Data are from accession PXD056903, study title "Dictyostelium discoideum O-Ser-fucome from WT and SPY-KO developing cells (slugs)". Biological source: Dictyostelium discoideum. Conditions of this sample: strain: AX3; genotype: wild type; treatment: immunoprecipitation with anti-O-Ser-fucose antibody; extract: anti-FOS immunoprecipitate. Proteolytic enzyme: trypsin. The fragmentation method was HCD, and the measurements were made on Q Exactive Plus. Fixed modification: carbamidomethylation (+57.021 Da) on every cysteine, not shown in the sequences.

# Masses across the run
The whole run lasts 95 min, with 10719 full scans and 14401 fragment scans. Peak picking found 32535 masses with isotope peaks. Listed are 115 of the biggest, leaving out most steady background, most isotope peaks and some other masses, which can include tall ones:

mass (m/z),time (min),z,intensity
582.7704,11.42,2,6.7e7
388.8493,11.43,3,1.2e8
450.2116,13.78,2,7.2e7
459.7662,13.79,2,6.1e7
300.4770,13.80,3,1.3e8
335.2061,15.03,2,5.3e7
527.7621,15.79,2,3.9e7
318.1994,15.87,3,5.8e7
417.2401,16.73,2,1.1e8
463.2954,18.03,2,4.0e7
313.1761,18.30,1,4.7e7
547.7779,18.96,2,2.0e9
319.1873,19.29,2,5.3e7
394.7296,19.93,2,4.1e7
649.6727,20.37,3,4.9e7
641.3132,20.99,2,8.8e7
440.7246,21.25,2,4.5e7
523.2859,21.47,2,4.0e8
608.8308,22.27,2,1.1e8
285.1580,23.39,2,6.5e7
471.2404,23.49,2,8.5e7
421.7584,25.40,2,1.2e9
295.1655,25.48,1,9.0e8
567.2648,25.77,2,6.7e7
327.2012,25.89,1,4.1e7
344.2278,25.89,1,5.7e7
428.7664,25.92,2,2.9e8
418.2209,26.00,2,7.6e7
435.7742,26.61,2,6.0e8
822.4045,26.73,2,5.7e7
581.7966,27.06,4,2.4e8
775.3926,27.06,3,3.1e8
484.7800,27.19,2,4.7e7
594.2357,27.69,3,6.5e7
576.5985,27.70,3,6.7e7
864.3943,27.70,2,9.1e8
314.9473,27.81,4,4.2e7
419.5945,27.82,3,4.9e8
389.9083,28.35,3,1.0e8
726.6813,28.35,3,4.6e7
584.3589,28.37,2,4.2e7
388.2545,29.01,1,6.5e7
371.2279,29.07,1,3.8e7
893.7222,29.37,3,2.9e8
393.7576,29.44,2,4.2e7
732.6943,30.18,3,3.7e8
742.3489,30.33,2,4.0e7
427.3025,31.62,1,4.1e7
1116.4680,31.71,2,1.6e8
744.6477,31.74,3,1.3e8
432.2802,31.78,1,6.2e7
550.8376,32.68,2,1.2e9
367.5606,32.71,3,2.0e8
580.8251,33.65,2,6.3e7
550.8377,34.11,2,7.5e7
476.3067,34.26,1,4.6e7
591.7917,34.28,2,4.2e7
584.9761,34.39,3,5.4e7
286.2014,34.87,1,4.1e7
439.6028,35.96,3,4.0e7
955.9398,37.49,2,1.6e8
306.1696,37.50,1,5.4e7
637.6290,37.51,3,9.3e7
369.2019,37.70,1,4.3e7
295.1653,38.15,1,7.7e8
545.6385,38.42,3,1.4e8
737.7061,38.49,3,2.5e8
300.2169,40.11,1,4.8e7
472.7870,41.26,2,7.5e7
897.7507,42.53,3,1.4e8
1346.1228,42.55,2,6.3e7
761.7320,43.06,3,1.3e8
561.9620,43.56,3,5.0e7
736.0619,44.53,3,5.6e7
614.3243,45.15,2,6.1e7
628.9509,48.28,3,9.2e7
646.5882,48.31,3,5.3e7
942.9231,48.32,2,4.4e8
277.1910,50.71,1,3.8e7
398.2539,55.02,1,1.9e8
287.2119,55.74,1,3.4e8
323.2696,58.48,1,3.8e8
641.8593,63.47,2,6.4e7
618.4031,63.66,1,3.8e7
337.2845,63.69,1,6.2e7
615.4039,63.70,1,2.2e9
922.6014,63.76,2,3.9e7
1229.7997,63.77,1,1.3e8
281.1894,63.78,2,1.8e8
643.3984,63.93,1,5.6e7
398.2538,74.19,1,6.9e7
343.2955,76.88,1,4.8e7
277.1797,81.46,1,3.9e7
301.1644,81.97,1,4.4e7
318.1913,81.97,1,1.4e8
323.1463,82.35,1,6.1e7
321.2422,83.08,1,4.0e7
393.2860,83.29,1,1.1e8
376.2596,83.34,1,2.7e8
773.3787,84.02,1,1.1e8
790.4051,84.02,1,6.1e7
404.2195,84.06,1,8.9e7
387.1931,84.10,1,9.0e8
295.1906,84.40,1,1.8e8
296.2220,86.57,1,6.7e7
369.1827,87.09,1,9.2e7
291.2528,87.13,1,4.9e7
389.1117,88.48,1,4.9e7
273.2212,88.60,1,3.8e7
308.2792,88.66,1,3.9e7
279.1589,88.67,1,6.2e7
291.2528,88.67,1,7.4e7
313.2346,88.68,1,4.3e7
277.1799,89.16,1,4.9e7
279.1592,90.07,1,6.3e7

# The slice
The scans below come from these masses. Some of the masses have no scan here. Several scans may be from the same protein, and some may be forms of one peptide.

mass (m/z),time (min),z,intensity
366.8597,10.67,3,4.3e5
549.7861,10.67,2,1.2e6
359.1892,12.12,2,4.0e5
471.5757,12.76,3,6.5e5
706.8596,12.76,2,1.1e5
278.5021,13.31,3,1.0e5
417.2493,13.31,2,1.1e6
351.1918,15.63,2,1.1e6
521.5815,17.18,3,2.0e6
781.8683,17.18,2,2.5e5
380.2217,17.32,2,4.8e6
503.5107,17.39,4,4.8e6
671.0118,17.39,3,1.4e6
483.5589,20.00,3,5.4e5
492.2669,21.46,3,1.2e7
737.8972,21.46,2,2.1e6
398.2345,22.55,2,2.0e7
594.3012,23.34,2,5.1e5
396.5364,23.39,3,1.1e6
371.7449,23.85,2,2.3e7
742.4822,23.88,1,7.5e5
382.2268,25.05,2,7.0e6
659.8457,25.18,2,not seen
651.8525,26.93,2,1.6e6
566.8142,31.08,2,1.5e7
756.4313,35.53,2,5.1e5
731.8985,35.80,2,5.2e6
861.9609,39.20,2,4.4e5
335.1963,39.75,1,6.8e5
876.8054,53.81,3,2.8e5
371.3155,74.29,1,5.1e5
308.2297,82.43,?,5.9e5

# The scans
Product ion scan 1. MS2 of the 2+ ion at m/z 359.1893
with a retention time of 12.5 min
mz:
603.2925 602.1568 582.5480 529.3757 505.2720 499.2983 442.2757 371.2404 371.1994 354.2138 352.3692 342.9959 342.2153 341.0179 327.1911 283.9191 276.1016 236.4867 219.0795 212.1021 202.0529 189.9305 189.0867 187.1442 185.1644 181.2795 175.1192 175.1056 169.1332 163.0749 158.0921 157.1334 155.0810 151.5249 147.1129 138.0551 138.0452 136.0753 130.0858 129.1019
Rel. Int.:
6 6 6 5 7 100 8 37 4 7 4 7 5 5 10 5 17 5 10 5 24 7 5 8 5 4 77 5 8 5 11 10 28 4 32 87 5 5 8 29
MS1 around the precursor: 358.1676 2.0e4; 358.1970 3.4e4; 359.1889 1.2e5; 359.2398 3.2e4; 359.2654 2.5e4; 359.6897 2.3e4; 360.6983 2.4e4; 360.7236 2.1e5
Marked peaks:
y5	499.2983
y1	175.1192
y3	371.2404
b2-CH4SO	155.0810
b3	276.1016
y1-NH3	158.0921
b2	219.0795
parent-CH4SO++	327.1911
y4	442.2757
y3-NH3	354.2138
b3-CH4SO	212.1021
Candidate: AM(ox)GAPVR
Confidence: 95%
From: Large ribosomal subunit protein eL33 (rpl35a, Q55BN7)

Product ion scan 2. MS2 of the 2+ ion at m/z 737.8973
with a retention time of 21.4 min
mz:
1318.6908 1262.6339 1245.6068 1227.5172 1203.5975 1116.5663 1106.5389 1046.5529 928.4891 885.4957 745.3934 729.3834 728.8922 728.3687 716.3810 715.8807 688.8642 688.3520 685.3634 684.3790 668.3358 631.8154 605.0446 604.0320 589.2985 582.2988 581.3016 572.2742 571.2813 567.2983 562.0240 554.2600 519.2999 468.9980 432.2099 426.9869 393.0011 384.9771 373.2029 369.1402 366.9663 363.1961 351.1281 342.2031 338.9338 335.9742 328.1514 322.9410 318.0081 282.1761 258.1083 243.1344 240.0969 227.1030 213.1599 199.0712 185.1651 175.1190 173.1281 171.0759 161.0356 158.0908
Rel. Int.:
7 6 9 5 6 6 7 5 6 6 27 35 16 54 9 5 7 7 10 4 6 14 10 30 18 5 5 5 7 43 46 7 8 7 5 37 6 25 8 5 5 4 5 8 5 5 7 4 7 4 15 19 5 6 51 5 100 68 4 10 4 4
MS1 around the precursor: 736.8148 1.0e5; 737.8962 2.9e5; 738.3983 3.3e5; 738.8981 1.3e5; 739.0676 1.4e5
Marked peaks:
a2	185.1651
y1	175.1190
y6-NH3	728.3687
b2	213.1599
y10++	567.2983
parent-NH3++	729.3834
y6	745.3934
IE internal	243.1344
parent-H2O++	728.8922
y11++	631.8154
y11-NH3	1245.6068
b3	342.2031
y4	519.2999
y6++	373.2029
PETSR internal	571.2813
PET internal	328.1514
y8-NH3	928.4891
y11	1262.6339
y10-NH3	1116.5663
PE internal	227.1030
y9	1046.5529
y1-NH3	158.0908
Candidate: VIESTSLPETSRR
Confidence: 99%
From: Nuclear pore protein (nup62, Q86IX4)

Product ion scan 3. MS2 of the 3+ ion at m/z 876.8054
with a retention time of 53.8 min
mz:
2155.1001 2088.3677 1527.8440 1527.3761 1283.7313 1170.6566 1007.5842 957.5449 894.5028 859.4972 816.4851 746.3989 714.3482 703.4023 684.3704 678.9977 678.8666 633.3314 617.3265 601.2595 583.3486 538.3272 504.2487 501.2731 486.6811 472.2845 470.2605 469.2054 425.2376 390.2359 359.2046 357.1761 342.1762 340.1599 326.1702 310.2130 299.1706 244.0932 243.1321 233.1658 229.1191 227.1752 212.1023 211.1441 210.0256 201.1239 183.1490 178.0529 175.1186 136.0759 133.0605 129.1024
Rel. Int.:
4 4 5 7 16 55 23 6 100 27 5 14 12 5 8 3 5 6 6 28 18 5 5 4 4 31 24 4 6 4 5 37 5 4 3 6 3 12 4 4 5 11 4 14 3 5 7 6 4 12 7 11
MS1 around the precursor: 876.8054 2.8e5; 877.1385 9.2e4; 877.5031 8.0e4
Marked peaks:
y5	601.2595
y6	714.3482
Imm-Y	136.0759
y2-H2O	244.0932
y1	133.0605
b17++	957.5449
b7	816.4851
b6	703.4023
a2	233.1658
Candidate: LFSELLIKPYDPSTPLVLPNQEN selected as M+1
Confidence: 60%
Close rivals: another sequence or form, 40%
From: ATPase ASNA1 homolog (arsA, Q8T662), if the peptide is right

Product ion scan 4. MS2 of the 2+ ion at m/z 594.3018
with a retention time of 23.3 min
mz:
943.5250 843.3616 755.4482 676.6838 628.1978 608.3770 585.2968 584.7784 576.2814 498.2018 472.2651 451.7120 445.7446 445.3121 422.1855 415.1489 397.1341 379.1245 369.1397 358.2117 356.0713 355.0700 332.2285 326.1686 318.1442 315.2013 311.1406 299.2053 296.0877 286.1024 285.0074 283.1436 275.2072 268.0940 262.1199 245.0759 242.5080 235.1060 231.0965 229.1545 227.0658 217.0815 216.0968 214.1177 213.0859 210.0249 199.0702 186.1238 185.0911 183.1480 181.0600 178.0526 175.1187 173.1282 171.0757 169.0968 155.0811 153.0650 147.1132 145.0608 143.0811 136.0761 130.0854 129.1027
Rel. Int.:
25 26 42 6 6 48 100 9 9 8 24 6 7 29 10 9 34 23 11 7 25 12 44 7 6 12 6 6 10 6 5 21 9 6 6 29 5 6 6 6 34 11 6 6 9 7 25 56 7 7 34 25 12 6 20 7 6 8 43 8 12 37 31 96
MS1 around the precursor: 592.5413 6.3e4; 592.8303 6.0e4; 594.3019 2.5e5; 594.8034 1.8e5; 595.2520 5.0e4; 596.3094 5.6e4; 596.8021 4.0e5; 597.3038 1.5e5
Marked peaks:
parent-H2O++	585.2968
y1-H2O	129.1027
GK internal	186.1238
y5	608.3770
y3	332.2285
y1	147.1132
y6	755.4482
Imm-Y	136.0761
b2-H2O	227.0658
y1-NH3	130.0854
b2	245.0759
y4	445.3121
y8	943.5250
y8++	472.2651
FY-CO internal	283.1436
y3-NH3	315.2013
a2	217.0815
y2	275.2072
b4-H2O	415.1489
FY internal	311.1406
LGK internal	299.2053
Candidate: EDSTFYLGKK
Confidence: 99%
From: Large ribosomal subunit protein eL33 (rpl35a, Q55BN7)

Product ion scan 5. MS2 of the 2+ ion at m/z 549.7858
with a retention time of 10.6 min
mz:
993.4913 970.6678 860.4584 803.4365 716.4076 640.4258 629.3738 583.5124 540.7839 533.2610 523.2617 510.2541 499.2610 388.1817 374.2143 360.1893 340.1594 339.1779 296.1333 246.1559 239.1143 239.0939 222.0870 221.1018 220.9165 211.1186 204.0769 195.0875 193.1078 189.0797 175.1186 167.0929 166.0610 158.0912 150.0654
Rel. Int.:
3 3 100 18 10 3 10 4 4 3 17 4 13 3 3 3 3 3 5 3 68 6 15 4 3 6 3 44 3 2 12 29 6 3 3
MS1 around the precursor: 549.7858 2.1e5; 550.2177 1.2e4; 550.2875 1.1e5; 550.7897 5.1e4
Marked peaks:
y9	860.4584
b2	239.1143
HG internal	195.0875
HG-CO internal	167.0929
y8	803.4365
y10++	499.2610
y1	175.1186
y7	716.4076
y6	629.3738
a2	211.1186
b3	296.1333
parent-H2O++	540.7839
b2-H2O	221.1018
y3	374.2143
y1-NH3	158.0912
y2	246.1559
Candidate: THGSSGVVQAR
Confidence: 99%
From: Large ribosomal subunit protein eL33 (rpl35a, Q55BN7)

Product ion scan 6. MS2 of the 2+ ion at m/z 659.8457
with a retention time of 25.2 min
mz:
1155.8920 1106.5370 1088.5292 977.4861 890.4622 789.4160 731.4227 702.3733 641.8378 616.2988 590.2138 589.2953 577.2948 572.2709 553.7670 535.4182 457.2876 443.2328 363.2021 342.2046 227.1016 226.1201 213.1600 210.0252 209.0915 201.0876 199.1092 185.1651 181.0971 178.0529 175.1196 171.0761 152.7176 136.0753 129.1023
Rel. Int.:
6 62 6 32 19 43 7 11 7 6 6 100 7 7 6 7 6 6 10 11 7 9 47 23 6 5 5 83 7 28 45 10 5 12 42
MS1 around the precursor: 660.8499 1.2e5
Relative to scan 2, this peptide measures about 156.10 Da lighter. Shared peaks include that scan's b2, b3 and y1. Moved by the same mass, divided by the ion's charge: scan 2's y4 to 363.2021 (y3 here), y6 to 589.2953 (y5 here), y9 to 890.4622 (y8 here), y11 to 1106.5370 (y10 here), y11++ to 553.7670 (y10++ here).
Marked peaks:
y5	589.2953
a2	185.1651
y10	1106.5370
b2	213.1600
y1	175.1196
y7	789.4160
y9	977.4861
y8	890.4622
b3	342.2046
y6	702.3733
y3	363.2021
y5-NH3	572.2709
PE internal	227.1016
y10-H2O	1088.5292
PE-H2O internal	209.0915
y10++	553.7670
PE-CO internal	199.1092
Candidate: VIESTSLPETSR
Confidence: 99%
From: Nuclear pore protein (nup62, Q86IX4)

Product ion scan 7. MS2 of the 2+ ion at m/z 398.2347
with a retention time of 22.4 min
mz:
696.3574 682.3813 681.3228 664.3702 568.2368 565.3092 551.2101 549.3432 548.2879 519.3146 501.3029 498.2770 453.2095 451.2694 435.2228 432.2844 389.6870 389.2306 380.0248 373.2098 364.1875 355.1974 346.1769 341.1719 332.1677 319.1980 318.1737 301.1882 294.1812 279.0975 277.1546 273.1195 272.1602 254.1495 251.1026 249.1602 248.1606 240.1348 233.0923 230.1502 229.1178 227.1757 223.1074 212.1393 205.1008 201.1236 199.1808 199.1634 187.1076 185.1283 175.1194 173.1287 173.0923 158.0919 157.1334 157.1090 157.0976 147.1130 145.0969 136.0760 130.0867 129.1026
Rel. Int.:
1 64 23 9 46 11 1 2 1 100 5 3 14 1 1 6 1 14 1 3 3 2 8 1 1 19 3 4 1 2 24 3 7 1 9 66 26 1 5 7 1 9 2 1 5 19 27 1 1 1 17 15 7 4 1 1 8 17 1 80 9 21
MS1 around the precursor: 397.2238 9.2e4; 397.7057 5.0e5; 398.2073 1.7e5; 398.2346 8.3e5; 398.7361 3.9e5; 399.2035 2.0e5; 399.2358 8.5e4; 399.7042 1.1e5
Marked peaks:
y5	519.3146
Imm-Y	136.0760
a2	249.1602
y6	682.3813
y2	248.1606
b2	277.1546
y1-H2O	129.1026
SL internal	201.1236
y3	319.1980
y1	147.1130
SL-CO internal	173.1287
parent-H2O++	389.2306
YS internal	251.1026
y1-NH3	130.0867
y6-H2O	664.3702
b3-H2O	346.1769
y2-H2O	230.1502
AT internal	173.0923
SLA internal	272.1602
y4	432.2844
YS-H2O internal	233.0923
y5-H2O	501.3029
y3-H2O	301.1882
SLAT internal	373.2098
b3	364.1875
YS-CO internal	223.1074
AT-CO internal	145.0969
SLA-H2O internal	254.1495
YSLA internal	435.2228
LA-CO internal	157.1334
LA internal	185.1283
Candidate: IYSLATK
Confidence: 98%
From: Nuclear pore protein (nup62, Q86IX4)

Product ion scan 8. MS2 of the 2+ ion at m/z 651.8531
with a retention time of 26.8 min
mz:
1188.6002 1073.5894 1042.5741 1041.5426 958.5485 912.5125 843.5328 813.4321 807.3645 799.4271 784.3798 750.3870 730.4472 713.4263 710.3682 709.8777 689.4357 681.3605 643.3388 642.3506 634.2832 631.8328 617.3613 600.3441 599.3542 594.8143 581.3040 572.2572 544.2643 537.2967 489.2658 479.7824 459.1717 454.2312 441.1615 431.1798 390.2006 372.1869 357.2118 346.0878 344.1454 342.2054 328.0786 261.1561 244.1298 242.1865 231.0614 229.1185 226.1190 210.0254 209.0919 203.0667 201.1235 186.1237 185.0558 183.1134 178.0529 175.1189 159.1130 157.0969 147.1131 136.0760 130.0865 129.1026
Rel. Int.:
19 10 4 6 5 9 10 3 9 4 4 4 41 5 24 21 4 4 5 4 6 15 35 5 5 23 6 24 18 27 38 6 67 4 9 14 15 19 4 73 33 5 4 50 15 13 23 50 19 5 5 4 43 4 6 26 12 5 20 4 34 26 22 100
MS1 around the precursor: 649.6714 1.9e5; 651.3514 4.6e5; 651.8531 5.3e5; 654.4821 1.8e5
Marked peaks:
y1-H2O	129.1026
DDD internal	346.0878
b4	459.1717
y2	261.1561
b2	229.1185
a2	201.1235
y6	730.4472
y4	489.2658
y5	617.3613
y1	147.1131
b3	344.1454
y9++	537.2967
b5	572.2572
y10++	594.8143
DD internal	231.0614
y1-NH3	130.0865
y10	1188.6002
y3-H2O	372.1869
a5	544.2643
y2-NH3	244.1298
y3	390.2006
a4	431.1798
IK internal	242.1865
y7	843.5328
y9	1073.5894
b4-H2O	441.1615
b8	912.5125
b9	1041.5426
y8++	479.7824
y6-NH3	713.4263
y5-NH3	600.3441
y5-H2O	599.3542
y8	958.5485
DII internal	342.2054
y6-NH3++	357.2118
parent-H2O++	642.3506
DD-CO internal	203.0667
b7	813.4321
Candidate: IDDDIIKVENK selected as M+1
Confidence: 99%
From: Nuclear pore protein (nup62, Q86IX4)

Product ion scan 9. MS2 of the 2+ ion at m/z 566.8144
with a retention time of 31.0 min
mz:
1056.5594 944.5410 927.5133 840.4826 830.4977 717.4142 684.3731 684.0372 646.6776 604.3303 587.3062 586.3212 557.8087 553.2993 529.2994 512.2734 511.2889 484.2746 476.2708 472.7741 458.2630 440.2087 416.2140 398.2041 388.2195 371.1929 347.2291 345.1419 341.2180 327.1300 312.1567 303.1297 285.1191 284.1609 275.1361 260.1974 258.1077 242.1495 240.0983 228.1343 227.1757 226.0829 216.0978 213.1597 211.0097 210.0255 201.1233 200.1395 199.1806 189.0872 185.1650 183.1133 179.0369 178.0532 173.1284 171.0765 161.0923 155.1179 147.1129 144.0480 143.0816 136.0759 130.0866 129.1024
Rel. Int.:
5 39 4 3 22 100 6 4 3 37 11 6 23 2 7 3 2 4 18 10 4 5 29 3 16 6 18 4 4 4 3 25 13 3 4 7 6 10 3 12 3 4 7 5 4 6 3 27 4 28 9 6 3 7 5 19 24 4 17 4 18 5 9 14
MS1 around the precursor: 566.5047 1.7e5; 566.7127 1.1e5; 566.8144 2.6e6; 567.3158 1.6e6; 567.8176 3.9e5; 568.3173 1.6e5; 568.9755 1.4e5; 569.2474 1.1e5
Marked peaks:
y6	717.4142
y8	944.5410
y5	604.3303
b4	416.2140
b2	189.0872
NI-CO internal	200.1395
b3	303.1297
a2	161.0923
parent-H2O++	557.8087
y7	830.4977
b2-H2O	171.0765
y3	347.2291
y4	476.2708
y1	147.1129
a4	388.2195
y1-H2O	129.1024
b3-H2O	285.1191
NI internal	228.1343
y5-NH3	587.3062
y8++	472.7741
LQ internal	242.1495
y1-NH3	130.0866
y2	260.1974
b5	529.2994
TN internal	216.0978
QE internal	258.1077
SL-H2O internal	183.1133
y5-H2O	586.3212
LQE internal	371.1929
SL-CO internal	173.1284
QES-H2O internal	327.1300
IL-CO internal	199.1806
y8-NH3	927.5133
NIL internal	341.2180
y4-H2O	458.2630
a3	275.1361
ILQE internal	484.2746
QES internal	345.1419
QE-H2O internal	240.0983
b4-H2O	398.2041
SL internal	201.1233
IL internal	227.1757
b5-NH3	512.2734
b5-H2O	511.2889
Candidate: STNILQESLK
Confidence: 99%
From: Nuclear pore protein (nup62, Q86IX4)

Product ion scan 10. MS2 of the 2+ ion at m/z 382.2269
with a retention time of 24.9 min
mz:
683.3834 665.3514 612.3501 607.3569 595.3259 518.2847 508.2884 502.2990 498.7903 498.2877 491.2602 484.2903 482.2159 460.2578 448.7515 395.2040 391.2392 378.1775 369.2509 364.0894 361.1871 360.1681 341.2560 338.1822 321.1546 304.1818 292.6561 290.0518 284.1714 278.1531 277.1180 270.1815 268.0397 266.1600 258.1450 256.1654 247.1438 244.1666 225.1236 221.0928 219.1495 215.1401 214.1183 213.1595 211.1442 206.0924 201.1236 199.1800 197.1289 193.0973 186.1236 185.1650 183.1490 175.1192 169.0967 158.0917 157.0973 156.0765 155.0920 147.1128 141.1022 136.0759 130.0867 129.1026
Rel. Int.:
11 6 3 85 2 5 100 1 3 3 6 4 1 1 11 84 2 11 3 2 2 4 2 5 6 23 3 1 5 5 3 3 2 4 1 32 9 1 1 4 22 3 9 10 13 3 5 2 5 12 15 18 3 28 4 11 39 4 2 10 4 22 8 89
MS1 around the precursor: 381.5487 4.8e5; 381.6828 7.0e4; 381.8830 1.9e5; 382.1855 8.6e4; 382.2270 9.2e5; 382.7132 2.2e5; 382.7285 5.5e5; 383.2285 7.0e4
Marked peaks:
y4	508.2884
a2	129.1026
y5	607.3569
y3	395.2040
b2	157.0973
b3	256.1654
y1	175.1192
y5++	304.1818
Imm-Y	136.0759
VL-CO internal	185.1650
GY-CO internal	193.0973
y1-NH3	158.0917
y3-NH3	378.1775
VL internal	213.1595
y4-NH3	491.2602
y2-NH3	321.1546
y2	338.1822
GY internal	221.0928
VLG internal	270.1815
b4	369.2509
a4	341.2560
Candidate: GVVLGYR
Confidence: 99%
From: Large ribosomal subunit protein eL33 (rpl35a, Q55BN7)

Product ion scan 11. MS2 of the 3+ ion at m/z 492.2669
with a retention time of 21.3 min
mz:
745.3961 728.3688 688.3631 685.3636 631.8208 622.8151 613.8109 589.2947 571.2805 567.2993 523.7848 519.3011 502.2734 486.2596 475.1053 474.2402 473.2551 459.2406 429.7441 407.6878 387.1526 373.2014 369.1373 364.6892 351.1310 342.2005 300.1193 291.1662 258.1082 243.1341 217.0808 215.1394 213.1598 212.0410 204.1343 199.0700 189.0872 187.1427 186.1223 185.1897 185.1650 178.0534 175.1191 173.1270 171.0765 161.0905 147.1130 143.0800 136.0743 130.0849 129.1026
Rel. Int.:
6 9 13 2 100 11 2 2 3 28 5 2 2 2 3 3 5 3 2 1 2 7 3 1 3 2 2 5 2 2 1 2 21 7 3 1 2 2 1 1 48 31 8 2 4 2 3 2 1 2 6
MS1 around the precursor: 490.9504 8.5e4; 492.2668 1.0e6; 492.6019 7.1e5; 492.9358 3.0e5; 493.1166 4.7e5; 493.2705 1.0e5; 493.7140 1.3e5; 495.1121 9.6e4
Same neutral mass as scan 2, at another charge and at about the same time. Recurring here: scan 2's b2, b3, y1, y4, y6, y6++, y10++ and y11++.
Marked peaks:
y11++	631.8208
a2	185.1650
y10++	567.2993
b2	213.1598
y12++	688.3631
y11-H2O++	622.8151
y6-NH3	728.3688
y1	175.1191
y6++	373.2014
y6	745.3961
y8++	473.2551
y9++	523.7848
ST-H2O internal	171.0765
PETSR internal	571.2805
IE internal	243.1341
ST internal	189.0872
y7++	429.7441
IE-CO internal	215.1394
b3	342.2005
parent-H2O+++	486.2596
y4	519.3011
y4-NH3	502.2734
ST-CO internal	161.0905
ES-H2O internal	199.0700
ES internal	217.0808
y6-NH3++	364.6892
Candidate: VIESTSLPETSRR
Confidence: 99%
From: Nuclear pore protein (nup62, Q86IX4)

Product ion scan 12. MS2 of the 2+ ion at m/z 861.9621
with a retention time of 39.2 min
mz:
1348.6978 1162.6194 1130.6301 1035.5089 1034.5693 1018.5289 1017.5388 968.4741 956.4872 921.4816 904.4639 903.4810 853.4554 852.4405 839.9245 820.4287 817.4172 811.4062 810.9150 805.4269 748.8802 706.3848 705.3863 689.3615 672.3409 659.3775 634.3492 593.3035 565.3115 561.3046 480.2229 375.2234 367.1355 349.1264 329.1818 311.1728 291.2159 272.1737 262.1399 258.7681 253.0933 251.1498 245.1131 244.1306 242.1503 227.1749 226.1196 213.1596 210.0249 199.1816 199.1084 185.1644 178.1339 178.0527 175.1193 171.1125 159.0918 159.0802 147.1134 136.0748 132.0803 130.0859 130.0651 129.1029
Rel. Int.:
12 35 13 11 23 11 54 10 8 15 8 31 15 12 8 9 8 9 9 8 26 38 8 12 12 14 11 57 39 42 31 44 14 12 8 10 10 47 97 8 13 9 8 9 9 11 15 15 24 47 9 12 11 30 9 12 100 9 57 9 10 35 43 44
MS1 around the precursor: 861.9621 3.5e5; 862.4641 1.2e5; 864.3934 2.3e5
Marked peaks:
Imm-W	159.0918
y2	262.1399
y1	147.1134
b5	593.3035
y8	1017.5388
a2	199.1816
y1-H2O	129.1029
y3	375.2234
y4	561.3046
a5	565.3115
b6	706.3848
b10	1162.6194
y1-NH3	130.0859
LNDH internal	480.2229
y7	903.4810
y12++	748.8802
b9	1034.5693
parent-NH3++	853.4554
b8	921.4816
NDH internal	367.1355
y9	1130.6301
DH internal	253.0933
y5-NH3	672.3409
b11	1348.6978
y5	689.3615
b2	227.1749
y10++	634.3492
LNT-H2O internal	311.1728
LQ internal	242.1503
b7	820.4287
y2-H2O	244.1306
HL internal	251.1498
LNT internal	329.1818
y13++	805.4269
y2-NH3	245.1131
b8-NH3	904.4639
Candidate: ILNDHLNTLQWIDK
Confidence: 99%
From: Nuclear pore protein (nup62, Q86IX4)

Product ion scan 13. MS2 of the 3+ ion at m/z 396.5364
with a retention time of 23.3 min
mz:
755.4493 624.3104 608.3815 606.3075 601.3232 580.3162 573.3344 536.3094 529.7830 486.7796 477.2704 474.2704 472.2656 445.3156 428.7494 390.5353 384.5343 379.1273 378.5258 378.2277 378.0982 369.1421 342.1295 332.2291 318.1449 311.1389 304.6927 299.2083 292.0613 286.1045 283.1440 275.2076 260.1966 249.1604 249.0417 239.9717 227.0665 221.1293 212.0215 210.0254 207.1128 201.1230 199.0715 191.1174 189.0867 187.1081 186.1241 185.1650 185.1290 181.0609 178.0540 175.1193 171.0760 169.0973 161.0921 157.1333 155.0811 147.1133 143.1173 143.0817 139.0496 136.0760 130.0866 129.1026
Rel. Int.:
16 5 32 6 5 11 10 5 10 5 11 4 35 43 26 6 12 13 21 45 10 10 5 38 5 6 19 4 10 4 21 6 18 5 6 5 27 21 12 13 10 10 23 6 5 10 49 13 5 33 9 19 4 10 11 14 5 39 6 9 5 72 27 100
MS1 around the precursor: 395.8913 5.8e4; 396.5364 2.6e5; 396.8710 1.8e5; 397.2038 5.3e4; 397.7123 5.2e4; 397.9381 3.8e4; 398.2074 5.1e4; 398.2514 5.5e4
The same neutral mass as scan 4, at another charge and at about the same time. Recurring here: scan 4's y1, y2, y3, y4, y5, y6 and y8++.
Marked peaks:
y1-H2O	129.1026
Imm-Y	136.0760
GK internal	186.1241
y6++	378.2277
y4	445.3156
y1	147.1133
y3	332.2291
y8++	472.2656
y5	608.3815
y1-NH3	130.0866
b2-H2O	227.0665
y7++	428.7494
FY-CO internal	283.1440
y5++	304.6927
y6	755.4493
ST-CO internal	161.0921
y9++	529.7830
parent-H2O+++	390.5353
y2	275.2076
FY internal	311.1389
ST internal	189.0867
LGK internal	299.2083
ST-H2O internal	171.0760
Candidate: EDSTFYLGKK
Confidence: 99%
From: Large ribosomal subunit protein eL33 (rpl35a, Q55BN7)

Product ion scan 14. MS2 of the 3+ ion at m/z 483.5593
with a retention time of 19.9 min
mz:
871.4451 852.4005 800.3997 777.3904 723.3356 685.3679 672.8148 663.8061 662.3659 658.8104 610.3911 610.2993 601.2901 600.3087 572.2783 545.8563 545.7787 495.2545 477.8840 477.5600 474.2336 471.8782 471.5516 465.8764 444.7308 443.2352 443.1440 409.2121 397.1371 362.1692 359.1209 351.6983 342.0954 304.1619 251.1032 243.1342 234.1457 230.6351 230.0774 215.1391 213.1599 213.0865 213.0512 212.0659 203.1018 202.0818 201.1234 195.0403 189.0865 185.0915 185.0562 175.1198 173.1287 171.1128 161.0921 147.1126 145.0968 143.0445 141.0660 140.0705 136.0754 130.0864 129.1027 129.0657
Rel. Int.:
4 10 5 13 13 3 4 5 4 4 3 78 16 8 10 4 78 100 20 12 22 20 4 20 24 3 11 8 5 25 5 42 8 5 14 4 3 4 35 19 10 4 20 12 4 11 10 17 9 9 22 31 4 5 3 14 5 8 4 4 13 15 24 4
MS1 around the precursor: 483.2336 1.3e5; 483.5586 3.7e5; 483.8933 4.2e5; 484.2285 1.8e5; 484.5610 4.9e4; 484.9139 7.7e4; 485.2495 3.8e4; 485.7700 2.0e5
Marked peaks:
y8++	495.2545
y9++	545.7787
y10++	610.2993
y5++	351.6983
b2	230.0774
y1	175.1198
y7++	444.7308
parent-NH3+++	477.8840
b2-NH3	213.0512
LE-CO internal	215.1391
y10-H2O++	601.2901
parent-H2O+++	477.5600
b2-H2O	212.0659
b4-NH3	443.1440
a2	202.0818
y4-NH3	572.2783
TT-H2O internal	185.0915
y6++	409.2121
b3-NH3	342.0954
b3	359.1209
y2	304.1619
y3++	230.6351
y11-NH3++	658.8104
TT internal	203.1018
LE internal	243.1342
y5-NH3	685.3679
y3-NH3	443.2352
Candidate: DNETTADLERER
Confidence: 99%
From: Nuclear pore protein (nup62, Q86IX4)

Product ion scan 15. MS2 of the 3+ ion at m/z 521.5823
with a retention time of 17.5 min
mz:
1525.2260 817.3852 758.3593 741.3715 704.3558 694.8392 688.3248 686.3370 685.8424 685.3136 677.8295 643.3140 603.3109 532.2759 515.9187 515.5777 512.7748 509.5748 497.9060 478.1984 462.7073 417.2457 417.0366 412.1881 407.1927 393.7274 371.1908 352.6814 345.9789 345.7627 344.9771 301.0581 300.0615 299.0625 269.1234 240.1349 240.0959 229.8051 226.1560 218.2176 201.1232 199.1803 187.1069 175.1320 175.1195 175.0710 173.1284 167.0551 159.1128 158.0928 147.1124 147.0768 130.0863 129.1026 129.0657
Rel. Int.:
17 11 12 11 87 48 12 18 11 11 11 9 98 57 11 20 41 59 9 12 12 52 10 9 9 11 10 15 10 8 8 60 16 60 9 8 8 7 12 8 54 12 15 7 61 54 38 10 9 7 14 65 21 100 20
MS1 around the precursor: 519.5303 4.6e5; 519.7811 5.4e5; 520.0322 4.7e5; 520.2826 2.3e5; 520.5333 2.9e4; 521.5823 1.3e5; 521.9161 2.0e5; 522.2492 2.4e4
Marked peaks:
y5	603.3109
y6	704.3558
a2	147.0768
y1	175.1195
y4	532.2759
b2	175.0710
y3	417.2457
y12++	694.8392
parent-H2O+++	515.5777
y6-H2O	686.3370
y6++	352.6814
PK internal	226.1560
PKDNET internal	685.3136
y12-H2O++	685.8424
y1-NH3	158.0928
Candidate: SSPKDNETTADLER
Confidence: 90%
From: Nuclear pore protein (nup62, Q86IX4)

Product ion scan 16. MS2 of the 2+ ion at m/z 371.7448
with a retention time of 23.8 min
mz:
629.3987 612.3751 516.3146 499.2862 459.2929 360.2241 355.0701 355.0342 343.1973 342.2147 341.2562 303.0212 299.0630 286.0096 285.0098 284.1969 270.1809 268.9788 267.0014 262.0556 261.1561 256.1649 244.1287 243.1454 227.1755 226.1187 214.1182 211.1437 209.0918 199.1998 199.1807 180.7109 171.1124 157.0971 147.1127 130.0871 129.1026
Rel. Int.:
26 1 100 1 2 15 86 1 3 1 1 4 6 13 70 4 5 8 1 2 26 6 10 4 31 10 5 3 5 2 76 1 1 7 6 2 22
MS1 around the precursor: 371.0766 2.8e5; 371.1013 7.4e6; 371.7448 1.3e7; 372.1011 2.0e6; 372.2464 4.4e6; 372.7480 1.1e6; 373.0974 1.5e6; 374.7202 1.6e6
Marked peaks:
y5	516.3146
a2	199.1807
b2	227.1755
y2	261.1561
y6	629.3987
y1-H2O	129.1026
y3	360.2241
y2-NH3	244.1287
GV internal	157.0971
y1	147.1127
GVV internal	256.1649
LGV internal	270.1809
VN internal	214.1182
b3	284.1969
y2-H2O	243.1454
y3-NH3	343.1973
y1-NH3	130.0871
y4	459.2929
y5-NH3	499.2862
y3-H2O	342.2147
LG internal	171.1124
y6-NH3	612.3751
Candidate: LLGVVNK
Confidence: 99%
From: Nuclear pore protein (nup62, Q86IX4)

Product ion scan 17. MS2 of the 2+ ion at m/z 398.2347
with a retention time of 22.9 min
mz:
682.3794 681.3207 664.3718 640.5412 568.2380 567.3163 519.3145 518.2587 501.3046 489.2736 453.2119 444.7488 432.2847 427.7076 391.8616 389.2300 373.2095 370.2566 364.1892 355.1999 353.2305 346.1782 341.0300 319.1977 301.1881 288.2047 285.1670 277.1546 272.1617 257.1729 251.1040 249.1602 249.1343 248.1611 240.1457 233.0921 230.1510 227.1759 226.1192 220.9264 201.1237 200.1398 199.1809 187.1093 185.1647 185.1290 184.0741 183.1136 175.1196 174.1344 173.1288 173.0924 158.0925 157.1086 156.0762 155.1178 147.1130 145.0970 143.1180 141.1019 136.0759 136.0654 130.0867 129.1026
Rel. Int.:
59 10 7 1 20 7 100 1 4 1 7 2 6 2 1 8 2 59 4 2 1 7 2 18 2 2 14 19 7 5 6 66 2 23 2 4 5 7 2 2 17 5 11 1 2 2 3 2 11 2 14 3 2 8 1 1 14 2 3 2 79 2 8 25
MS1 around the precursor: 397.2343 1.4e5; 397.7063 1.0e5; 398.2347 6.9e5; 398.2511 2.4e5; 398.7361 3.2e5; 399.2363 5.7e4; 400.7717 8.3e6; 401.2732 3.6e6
Same precursor as scan 7. The peaks in common include scan 7's b2, b3, y1, y2, y3, y4, y5 and y6.
Marked peaks:
y5	519.3145
Imm-Y	136.0759
a2	249.1602
y6	682.3794
y1-H2O	129.1026
y2	248.1611
b2	277.1546
y3	319.1977
SL internal	201.1237
y1	147.1130
SL-CO internal	173.1288
parent-H2O++	389.2300
y1-NH3	130.0867
y6-H2O	664.3718
b3-H2O	346.1782
SLA internal	272.1617
y4	432.2847
YS internal	251.1040
y2-H2O	230.1510
b3	364.1892
y5-H2O	501.3046
YS-H2O internal	233.0921
AT internal	173.0924
y3-H2O	301.1881
SLAT internal	373.2095
AT-CO internal	145.0970
LA internal	185.1290
SL-H2O internal	183.1136
SL-CO internal iso1	174.1344
Candidate: IYSLATK
Confidence: 98%
From: Nuclear pore protein (nup62, Q86IX4)

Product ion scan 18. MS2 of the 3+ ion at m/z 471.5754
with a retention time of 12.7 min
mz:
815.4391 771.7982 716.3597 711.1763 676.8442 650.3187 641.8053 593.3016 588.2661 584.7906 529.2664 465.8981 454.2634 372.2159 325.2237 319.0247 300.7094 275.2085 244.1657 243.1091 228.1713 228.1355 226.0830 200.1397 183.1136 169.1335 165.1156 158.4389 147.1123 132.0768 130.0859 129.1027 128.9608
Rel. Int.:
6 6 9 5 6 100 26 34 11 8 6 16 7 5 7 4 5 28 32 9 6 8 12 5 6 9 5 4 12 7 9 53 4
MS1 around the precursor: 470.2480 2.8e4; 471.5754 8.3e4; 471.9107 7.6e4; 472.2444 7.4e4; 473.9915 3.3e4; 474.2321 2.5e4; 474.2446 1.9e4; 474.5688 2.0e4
Marked peaks:
y11++	650.3187
y1-H2O	129.1027
y10++	593.3016
y2	244.1657
y11-NH3++	641.8053
parent-NH3+++	465.8981
y1	147.1123
y5	588.2661
y6	716.3597
y1-NH3	130.0859
NQ internal	243.1091
b2	228.1355
y10-NH3++	584.7906
y7	815.4391
VK internal	228.1713
y9++	529.2664
a2	200.1397
Candidate: INQNQVKDDNPK
Confidence: 99%
From: Nuclear pore protein (nup62, Q86IX4)

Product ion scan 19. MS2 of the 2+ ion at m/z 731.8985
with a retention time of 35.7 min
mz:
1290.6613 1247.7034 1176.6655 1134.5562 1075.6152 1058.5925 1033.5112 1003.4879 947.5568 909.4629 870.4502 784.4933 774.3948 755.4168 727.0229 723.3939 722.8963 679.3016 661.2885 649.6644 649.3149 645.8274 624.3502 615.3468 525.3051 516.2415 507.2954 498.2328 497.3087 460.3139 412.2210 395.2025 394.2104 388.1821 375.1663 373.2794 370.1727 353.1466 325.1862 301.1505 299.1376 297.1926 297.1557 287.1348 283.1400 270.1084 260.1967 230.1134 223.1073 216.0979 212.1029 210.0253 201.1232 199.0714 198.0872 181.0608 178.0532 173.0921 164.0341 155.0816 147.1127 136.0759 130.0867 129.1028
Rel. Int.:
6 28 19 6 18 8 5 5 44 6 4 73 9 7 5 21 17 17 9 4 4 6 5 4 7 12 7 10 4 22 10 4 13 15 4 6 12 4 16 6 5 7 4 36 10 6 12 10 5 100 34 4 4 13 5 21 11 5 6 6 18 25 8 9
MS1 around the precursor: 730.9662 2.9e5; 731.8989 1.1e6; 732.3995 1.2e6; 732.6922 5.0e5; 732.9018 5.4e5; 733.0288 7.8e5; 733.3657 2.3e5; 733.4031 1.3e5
Marked peaks:
b2	216.0979
y7	784.4933
y8	947.5568
b3	287.1348
PN internal	212.1029
y11	1247.7034
Imm-Y	136.0759
y4	460.3139
parent-H2O++ iso1	723.3939
y10	1176.6655
y9	1075.6152
y1	147.1127
parent-H2O++	722.8963
b6	679.3016
PNI internal	325.1862
b4	388.1821
b2-NH3	199.0714
y2	260.1967
b5	516.2415
b4-H2O	370.1727
QAT-H2O internal	283.1400
TQ internal	230.1134
b5-H2O	498.2328
PNIS internal	412.2210
y1-H2O	129.1028
b6-H2O	661.2885
y9-NH3	1058.5925
y1-NH3	130.0867
PNISL internal	525.3051
y3	373.2794
AT-H2O internal	155.0816
b3-NH3	270.1084
QAT internal	301.1505
AT internal	173.0921
b9	1003.4879
b2-H2O	198.0872
y11++	624.3502
IS internal	201.1232
y11-H2O++	615.3468
YPN internal	375.1663
Candidate: SQATQYPNISLIK
Confidence: 99%
From: Large ribosomal subunit protein eL33 (rpl35a, Q55BN7)

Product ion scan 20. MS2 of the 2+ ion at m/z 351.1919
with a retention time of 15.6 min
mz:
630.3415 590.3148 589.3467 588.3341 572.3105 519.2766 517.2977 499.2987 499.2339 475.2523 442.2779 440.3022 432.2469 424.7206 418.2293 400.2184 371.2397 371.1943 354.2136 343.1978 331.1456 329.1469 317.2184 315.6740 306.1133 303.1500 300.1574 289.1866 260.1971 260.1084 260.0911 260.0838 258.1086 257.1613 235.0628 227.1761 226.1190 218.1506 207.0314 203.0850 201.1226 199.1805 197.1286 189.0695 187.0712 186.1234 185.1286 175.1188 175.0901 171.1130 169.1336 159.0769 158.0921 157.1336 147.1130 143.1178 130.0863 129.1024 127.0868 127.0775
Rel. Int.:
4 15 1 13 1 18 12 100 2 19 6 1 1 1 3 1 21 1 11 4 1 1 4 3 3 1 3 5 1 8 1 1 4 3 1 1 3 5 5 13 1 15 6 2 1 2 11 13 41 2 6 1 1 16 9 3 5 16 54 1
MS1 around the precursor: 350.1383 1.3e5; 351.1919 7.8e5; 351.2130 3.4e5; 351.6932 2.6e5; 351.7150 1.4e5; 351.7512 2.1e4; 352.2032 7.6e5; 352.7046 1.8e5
Compared with scan 1, this peptide measures about 15.99 Da lighter. Recurring here: scan 1's y1, y3, y4 and y5. Moved by the same mass: that scan's b2 to 203.0850, b3 to 260.1084.
Marked peaks:
y5	499.2987
a2	175.0901
y3	371.2397
b2	203.0850
y1	175.1188
y3-NH3	354.2136
b3	260.1084
PV-CO internal	169.1336
PV internal	197.1286
y4	442.2779
y6	630.3415
y6++	315.6740
GAP internal	226.1190
y2-NH3	257.1613
MG internal	189.0695
y1-NH3	158.0921
b4	331.1456
a4	303.1500
Candidate: AMGAPVR
Confidence: 95%
From: Large ribosomal subunit protein eL33 (rpl35a, Q55BN7)

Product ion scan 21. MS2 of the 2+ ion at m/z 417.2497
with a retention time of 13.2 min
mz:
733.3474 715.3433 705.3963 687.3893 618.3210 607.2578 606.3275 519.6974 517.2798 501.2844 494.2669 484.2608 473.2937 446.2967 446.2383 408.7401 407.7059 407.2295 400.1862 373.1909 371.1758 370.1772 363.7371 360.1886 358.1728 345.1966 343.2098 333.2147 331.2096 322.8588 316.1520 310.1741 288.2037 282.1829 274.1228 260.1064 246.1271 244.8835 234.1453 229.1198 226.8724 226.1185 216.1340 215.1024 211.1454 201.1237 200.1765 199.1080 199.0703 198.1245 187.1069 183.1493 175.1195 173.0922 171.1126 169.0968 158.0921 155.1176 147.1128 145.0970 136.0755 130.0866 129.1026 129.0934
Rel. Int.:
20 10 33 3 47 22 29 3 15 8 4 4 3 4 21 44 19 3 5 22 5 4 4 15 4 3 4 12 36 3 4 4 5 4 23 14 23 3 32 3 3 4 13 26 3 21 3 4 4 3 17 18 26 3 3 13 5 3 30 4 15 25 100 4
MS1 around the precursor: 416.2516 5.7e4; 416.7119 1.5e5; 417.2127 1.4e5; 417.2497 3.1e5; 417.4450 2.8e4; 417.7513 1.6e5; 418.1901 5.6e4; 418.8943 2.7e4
Marked peaks:
y1-H2O	129.1026
parent-NH3++	408.7401
y6	705.3963
y2	234.1453
y1	147.1128
y5	606.3275
y1-NH3	130.0866
VCL internal	373.1909
y2-H2O	216.1340
y3	333.2147
b4	501.2844
b3-NH3	371.1758
b4-NH3	484.2608
y4	446.2967
b6	687.3893
a4	473.2937
b2-NH3	211.1454
a2	200.1765
Candidate: KVCLVSK
Confidence: 99%
From: Large ribosomal subunit protein eL33 (rpl35a, Q55BN7)

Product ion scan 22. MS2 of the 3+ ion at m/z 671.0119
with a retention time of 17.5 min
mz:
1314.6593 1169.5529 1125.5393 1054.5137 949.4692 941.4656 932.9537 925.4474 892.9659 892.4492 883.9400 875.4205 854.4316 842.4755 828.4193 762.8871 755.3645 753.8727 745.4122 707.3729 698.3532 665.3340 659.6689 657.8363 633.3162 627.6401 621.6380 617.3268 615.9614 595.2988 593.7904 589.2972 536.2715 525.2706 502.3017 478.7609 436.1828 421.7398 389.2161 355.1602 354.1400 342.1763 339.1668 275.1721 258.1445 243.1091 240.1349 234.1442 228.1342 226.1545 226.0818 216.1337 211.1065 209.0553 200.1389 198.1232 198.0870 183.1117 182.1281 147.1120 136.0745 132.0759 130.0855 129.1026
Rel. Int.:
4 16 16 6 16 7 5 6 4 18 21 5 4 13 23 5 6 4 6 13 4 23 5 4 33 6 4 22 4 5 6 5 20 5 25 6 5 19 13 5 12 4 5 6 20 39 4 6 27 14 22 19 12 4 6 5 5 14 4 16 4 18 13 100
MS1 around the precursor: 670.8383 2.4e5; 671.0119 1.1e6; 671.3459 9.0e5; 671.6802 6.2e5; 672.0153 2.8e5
Compared with scan 18, the neutral mass is about 598.31 Da heavier. The peaks in common include scan 18's b2 and y1. Shifted by that mass, divided by the ion's charge: that scan's y2 to 842.4755 (y7 here), y6 to 1314.6593 (y11 here), y9++ to 828.4193 (y14++ here), y10++ to 892.4492 (y15++ here), y11++ to 949.4692 (y16++ here).
Marked peaks:
y1-H2O	129.1026
NQ internal	243.1091
y16+++	633.3162
b2	228.1342
y4	502.3017
parent-NH3+++	665.3340
y14++	828.4193
y5	617.3268
y15-NH3++	883.9400
y9++	536.2715
y2-NH3	258.1445
y7++	421.7398
y15++	892.4492
y1	147.1120
b10	1169.5529
y16++	949.4692
PK internal	226.1545
y7	842.4755
y3	389.2161
y1-NH3	130.0855
y12++	707.3729
b2-NH3	211.1065
b13++	755.3645
y9-NH3	1054.5137
y2	275.1721
y6	745.4122
a2	200.1389
y8++	478.7609
y10++	593.7904
b16++	932.9537
y13-NH3++	762.8871
b3-NH3	339.1668
y15+++	595.2988
y11++	657.8363
y11	1314.6593
y12-H2O++	698.3532
NQV internal	342.1763
Candidate: INQNQVKDDNPKDLNQK
Confidence: 99%
From: Nuclear pore protein (nup62, Q86IX4)

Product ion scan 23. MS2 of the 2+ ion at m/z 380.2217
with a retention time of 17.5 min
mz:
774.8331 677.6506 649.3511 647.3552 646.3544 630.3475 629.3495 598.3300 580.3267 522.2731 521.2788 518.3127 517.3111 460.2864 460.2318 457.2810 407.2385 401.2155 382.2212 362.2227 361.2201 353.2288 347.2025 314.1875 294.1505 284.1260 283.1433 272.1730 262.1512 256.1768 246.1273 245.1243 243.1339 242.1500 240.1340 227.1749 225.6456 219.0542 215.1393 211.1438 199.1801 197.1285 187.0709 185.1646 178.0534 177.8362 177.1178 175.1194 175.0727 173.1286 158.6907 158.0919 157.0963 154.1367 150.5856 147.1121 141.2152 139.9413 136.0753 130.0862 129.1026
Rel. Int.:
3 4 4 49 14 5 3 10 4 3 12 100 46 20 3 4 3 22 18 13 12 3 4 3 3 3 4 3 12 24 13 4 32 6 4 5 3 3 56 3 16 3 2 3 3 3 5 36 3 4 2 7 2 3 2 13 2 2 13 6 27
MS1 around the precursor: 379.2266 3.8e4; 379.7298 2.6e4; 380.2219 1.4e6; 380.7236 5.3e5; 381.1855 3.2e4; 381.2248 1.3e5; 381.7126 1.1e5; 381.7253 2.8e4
Marked peaks:
a2	215.1393
y5	517.3111
y1	175.1194
b2	243.1339
y4	460.2864
y6	646.3544
y3	361.2201
y2	262.1512
y1-NH3	158.0919
y2-NH3	245.1243
Candidate: IEGVVSR
Confidence: 99%
From: Large ribosomal subunit protein eL33 (rpl35a, Q55BN7)

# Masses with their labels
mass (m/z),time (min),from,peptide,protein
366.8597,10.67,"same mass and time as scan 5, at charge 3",THGSSGVVQAR,rpl35a
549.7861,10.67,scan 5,THGSSGVVQAR,rpl35a
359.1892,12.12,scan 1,AM(ox)GAPVR,rpl35a
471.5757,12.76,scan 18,INQNQVKDDNPK,nup62
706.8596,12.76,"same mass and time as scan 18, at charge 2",INQNQVKDDNPK,nup62
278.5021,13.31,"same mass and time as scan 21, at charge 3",KVCLVSK,rpl35a
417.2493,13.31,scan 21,KVCLVSK,rpl35a
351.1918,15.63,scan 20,AMGAPVR,rpl35a
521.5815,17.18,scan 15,SSPKDNETTADLER,nup62
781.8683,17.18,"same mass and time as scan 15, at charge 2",SSPKDNETTADLER,nup62
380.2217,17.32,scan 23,IEGVVSR,rpl35a
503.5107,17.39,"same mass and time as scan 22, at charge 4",INQNQVKDDNPKDLNQK,nup62
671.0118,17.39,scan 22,INQNQVKDDNPKDLNQK,nup62
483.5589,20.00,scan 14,DNETTADLERER,nup62
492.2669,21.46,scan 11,VIESTSLPETSRR,nup62
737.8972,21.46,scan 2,VIESTSLPETSRR,nup62
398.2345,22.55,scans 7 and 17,IYSLATK,nup62
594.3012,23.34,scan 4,EDSTFYLGKK,rpl35a
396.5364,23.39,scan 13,EDSTFYLGKK,rpl35a
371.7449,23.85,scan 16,LLGVVNK,nup62
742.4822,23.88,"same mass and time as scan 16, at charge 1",LLGVVNK,nup62
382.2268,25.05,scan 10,GVVLGYR,rpl35a
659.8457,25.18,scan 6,VIESTSLPETSR,nup62
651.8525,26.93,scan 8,IDDDIIKVENK selected as M+1,nup62
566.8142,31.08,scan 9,STNILQESLK,nup62
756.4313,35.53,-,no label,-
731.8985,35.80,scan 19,SQATQYPNISLIK,rpl35a
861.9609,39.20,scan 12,ILNDHLNTLQWIDK,nup62
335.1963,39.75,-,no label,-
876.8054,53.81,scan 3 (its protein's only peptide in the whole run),LFSELLIKPYDPSTPLVLPNQEN selected as M+1 (uncertain),"arsA, if the peptide is right (rests on one peptide)"
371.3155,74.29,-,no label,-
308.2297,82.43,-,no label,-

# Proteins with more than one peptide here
- Scans 1, 4, 5, 10, 13, 19, 20, 21 and 23: 7 peptides of Large ribosomal subunit protein eL33 (rpl35a, Q55BN7). These scans cover residues 8-14, 16-51, 72-82 and 91-97 of its 105 residues.
- Scans 2, 6, 7, 8, 9, 11, 12, 14, 15, 16, 17, 18 and 22: 11 peptides of Nuclear pore protein (nup62, Q86IX4). These scans cover residues 612-669 and 673-709 of its 709 residues.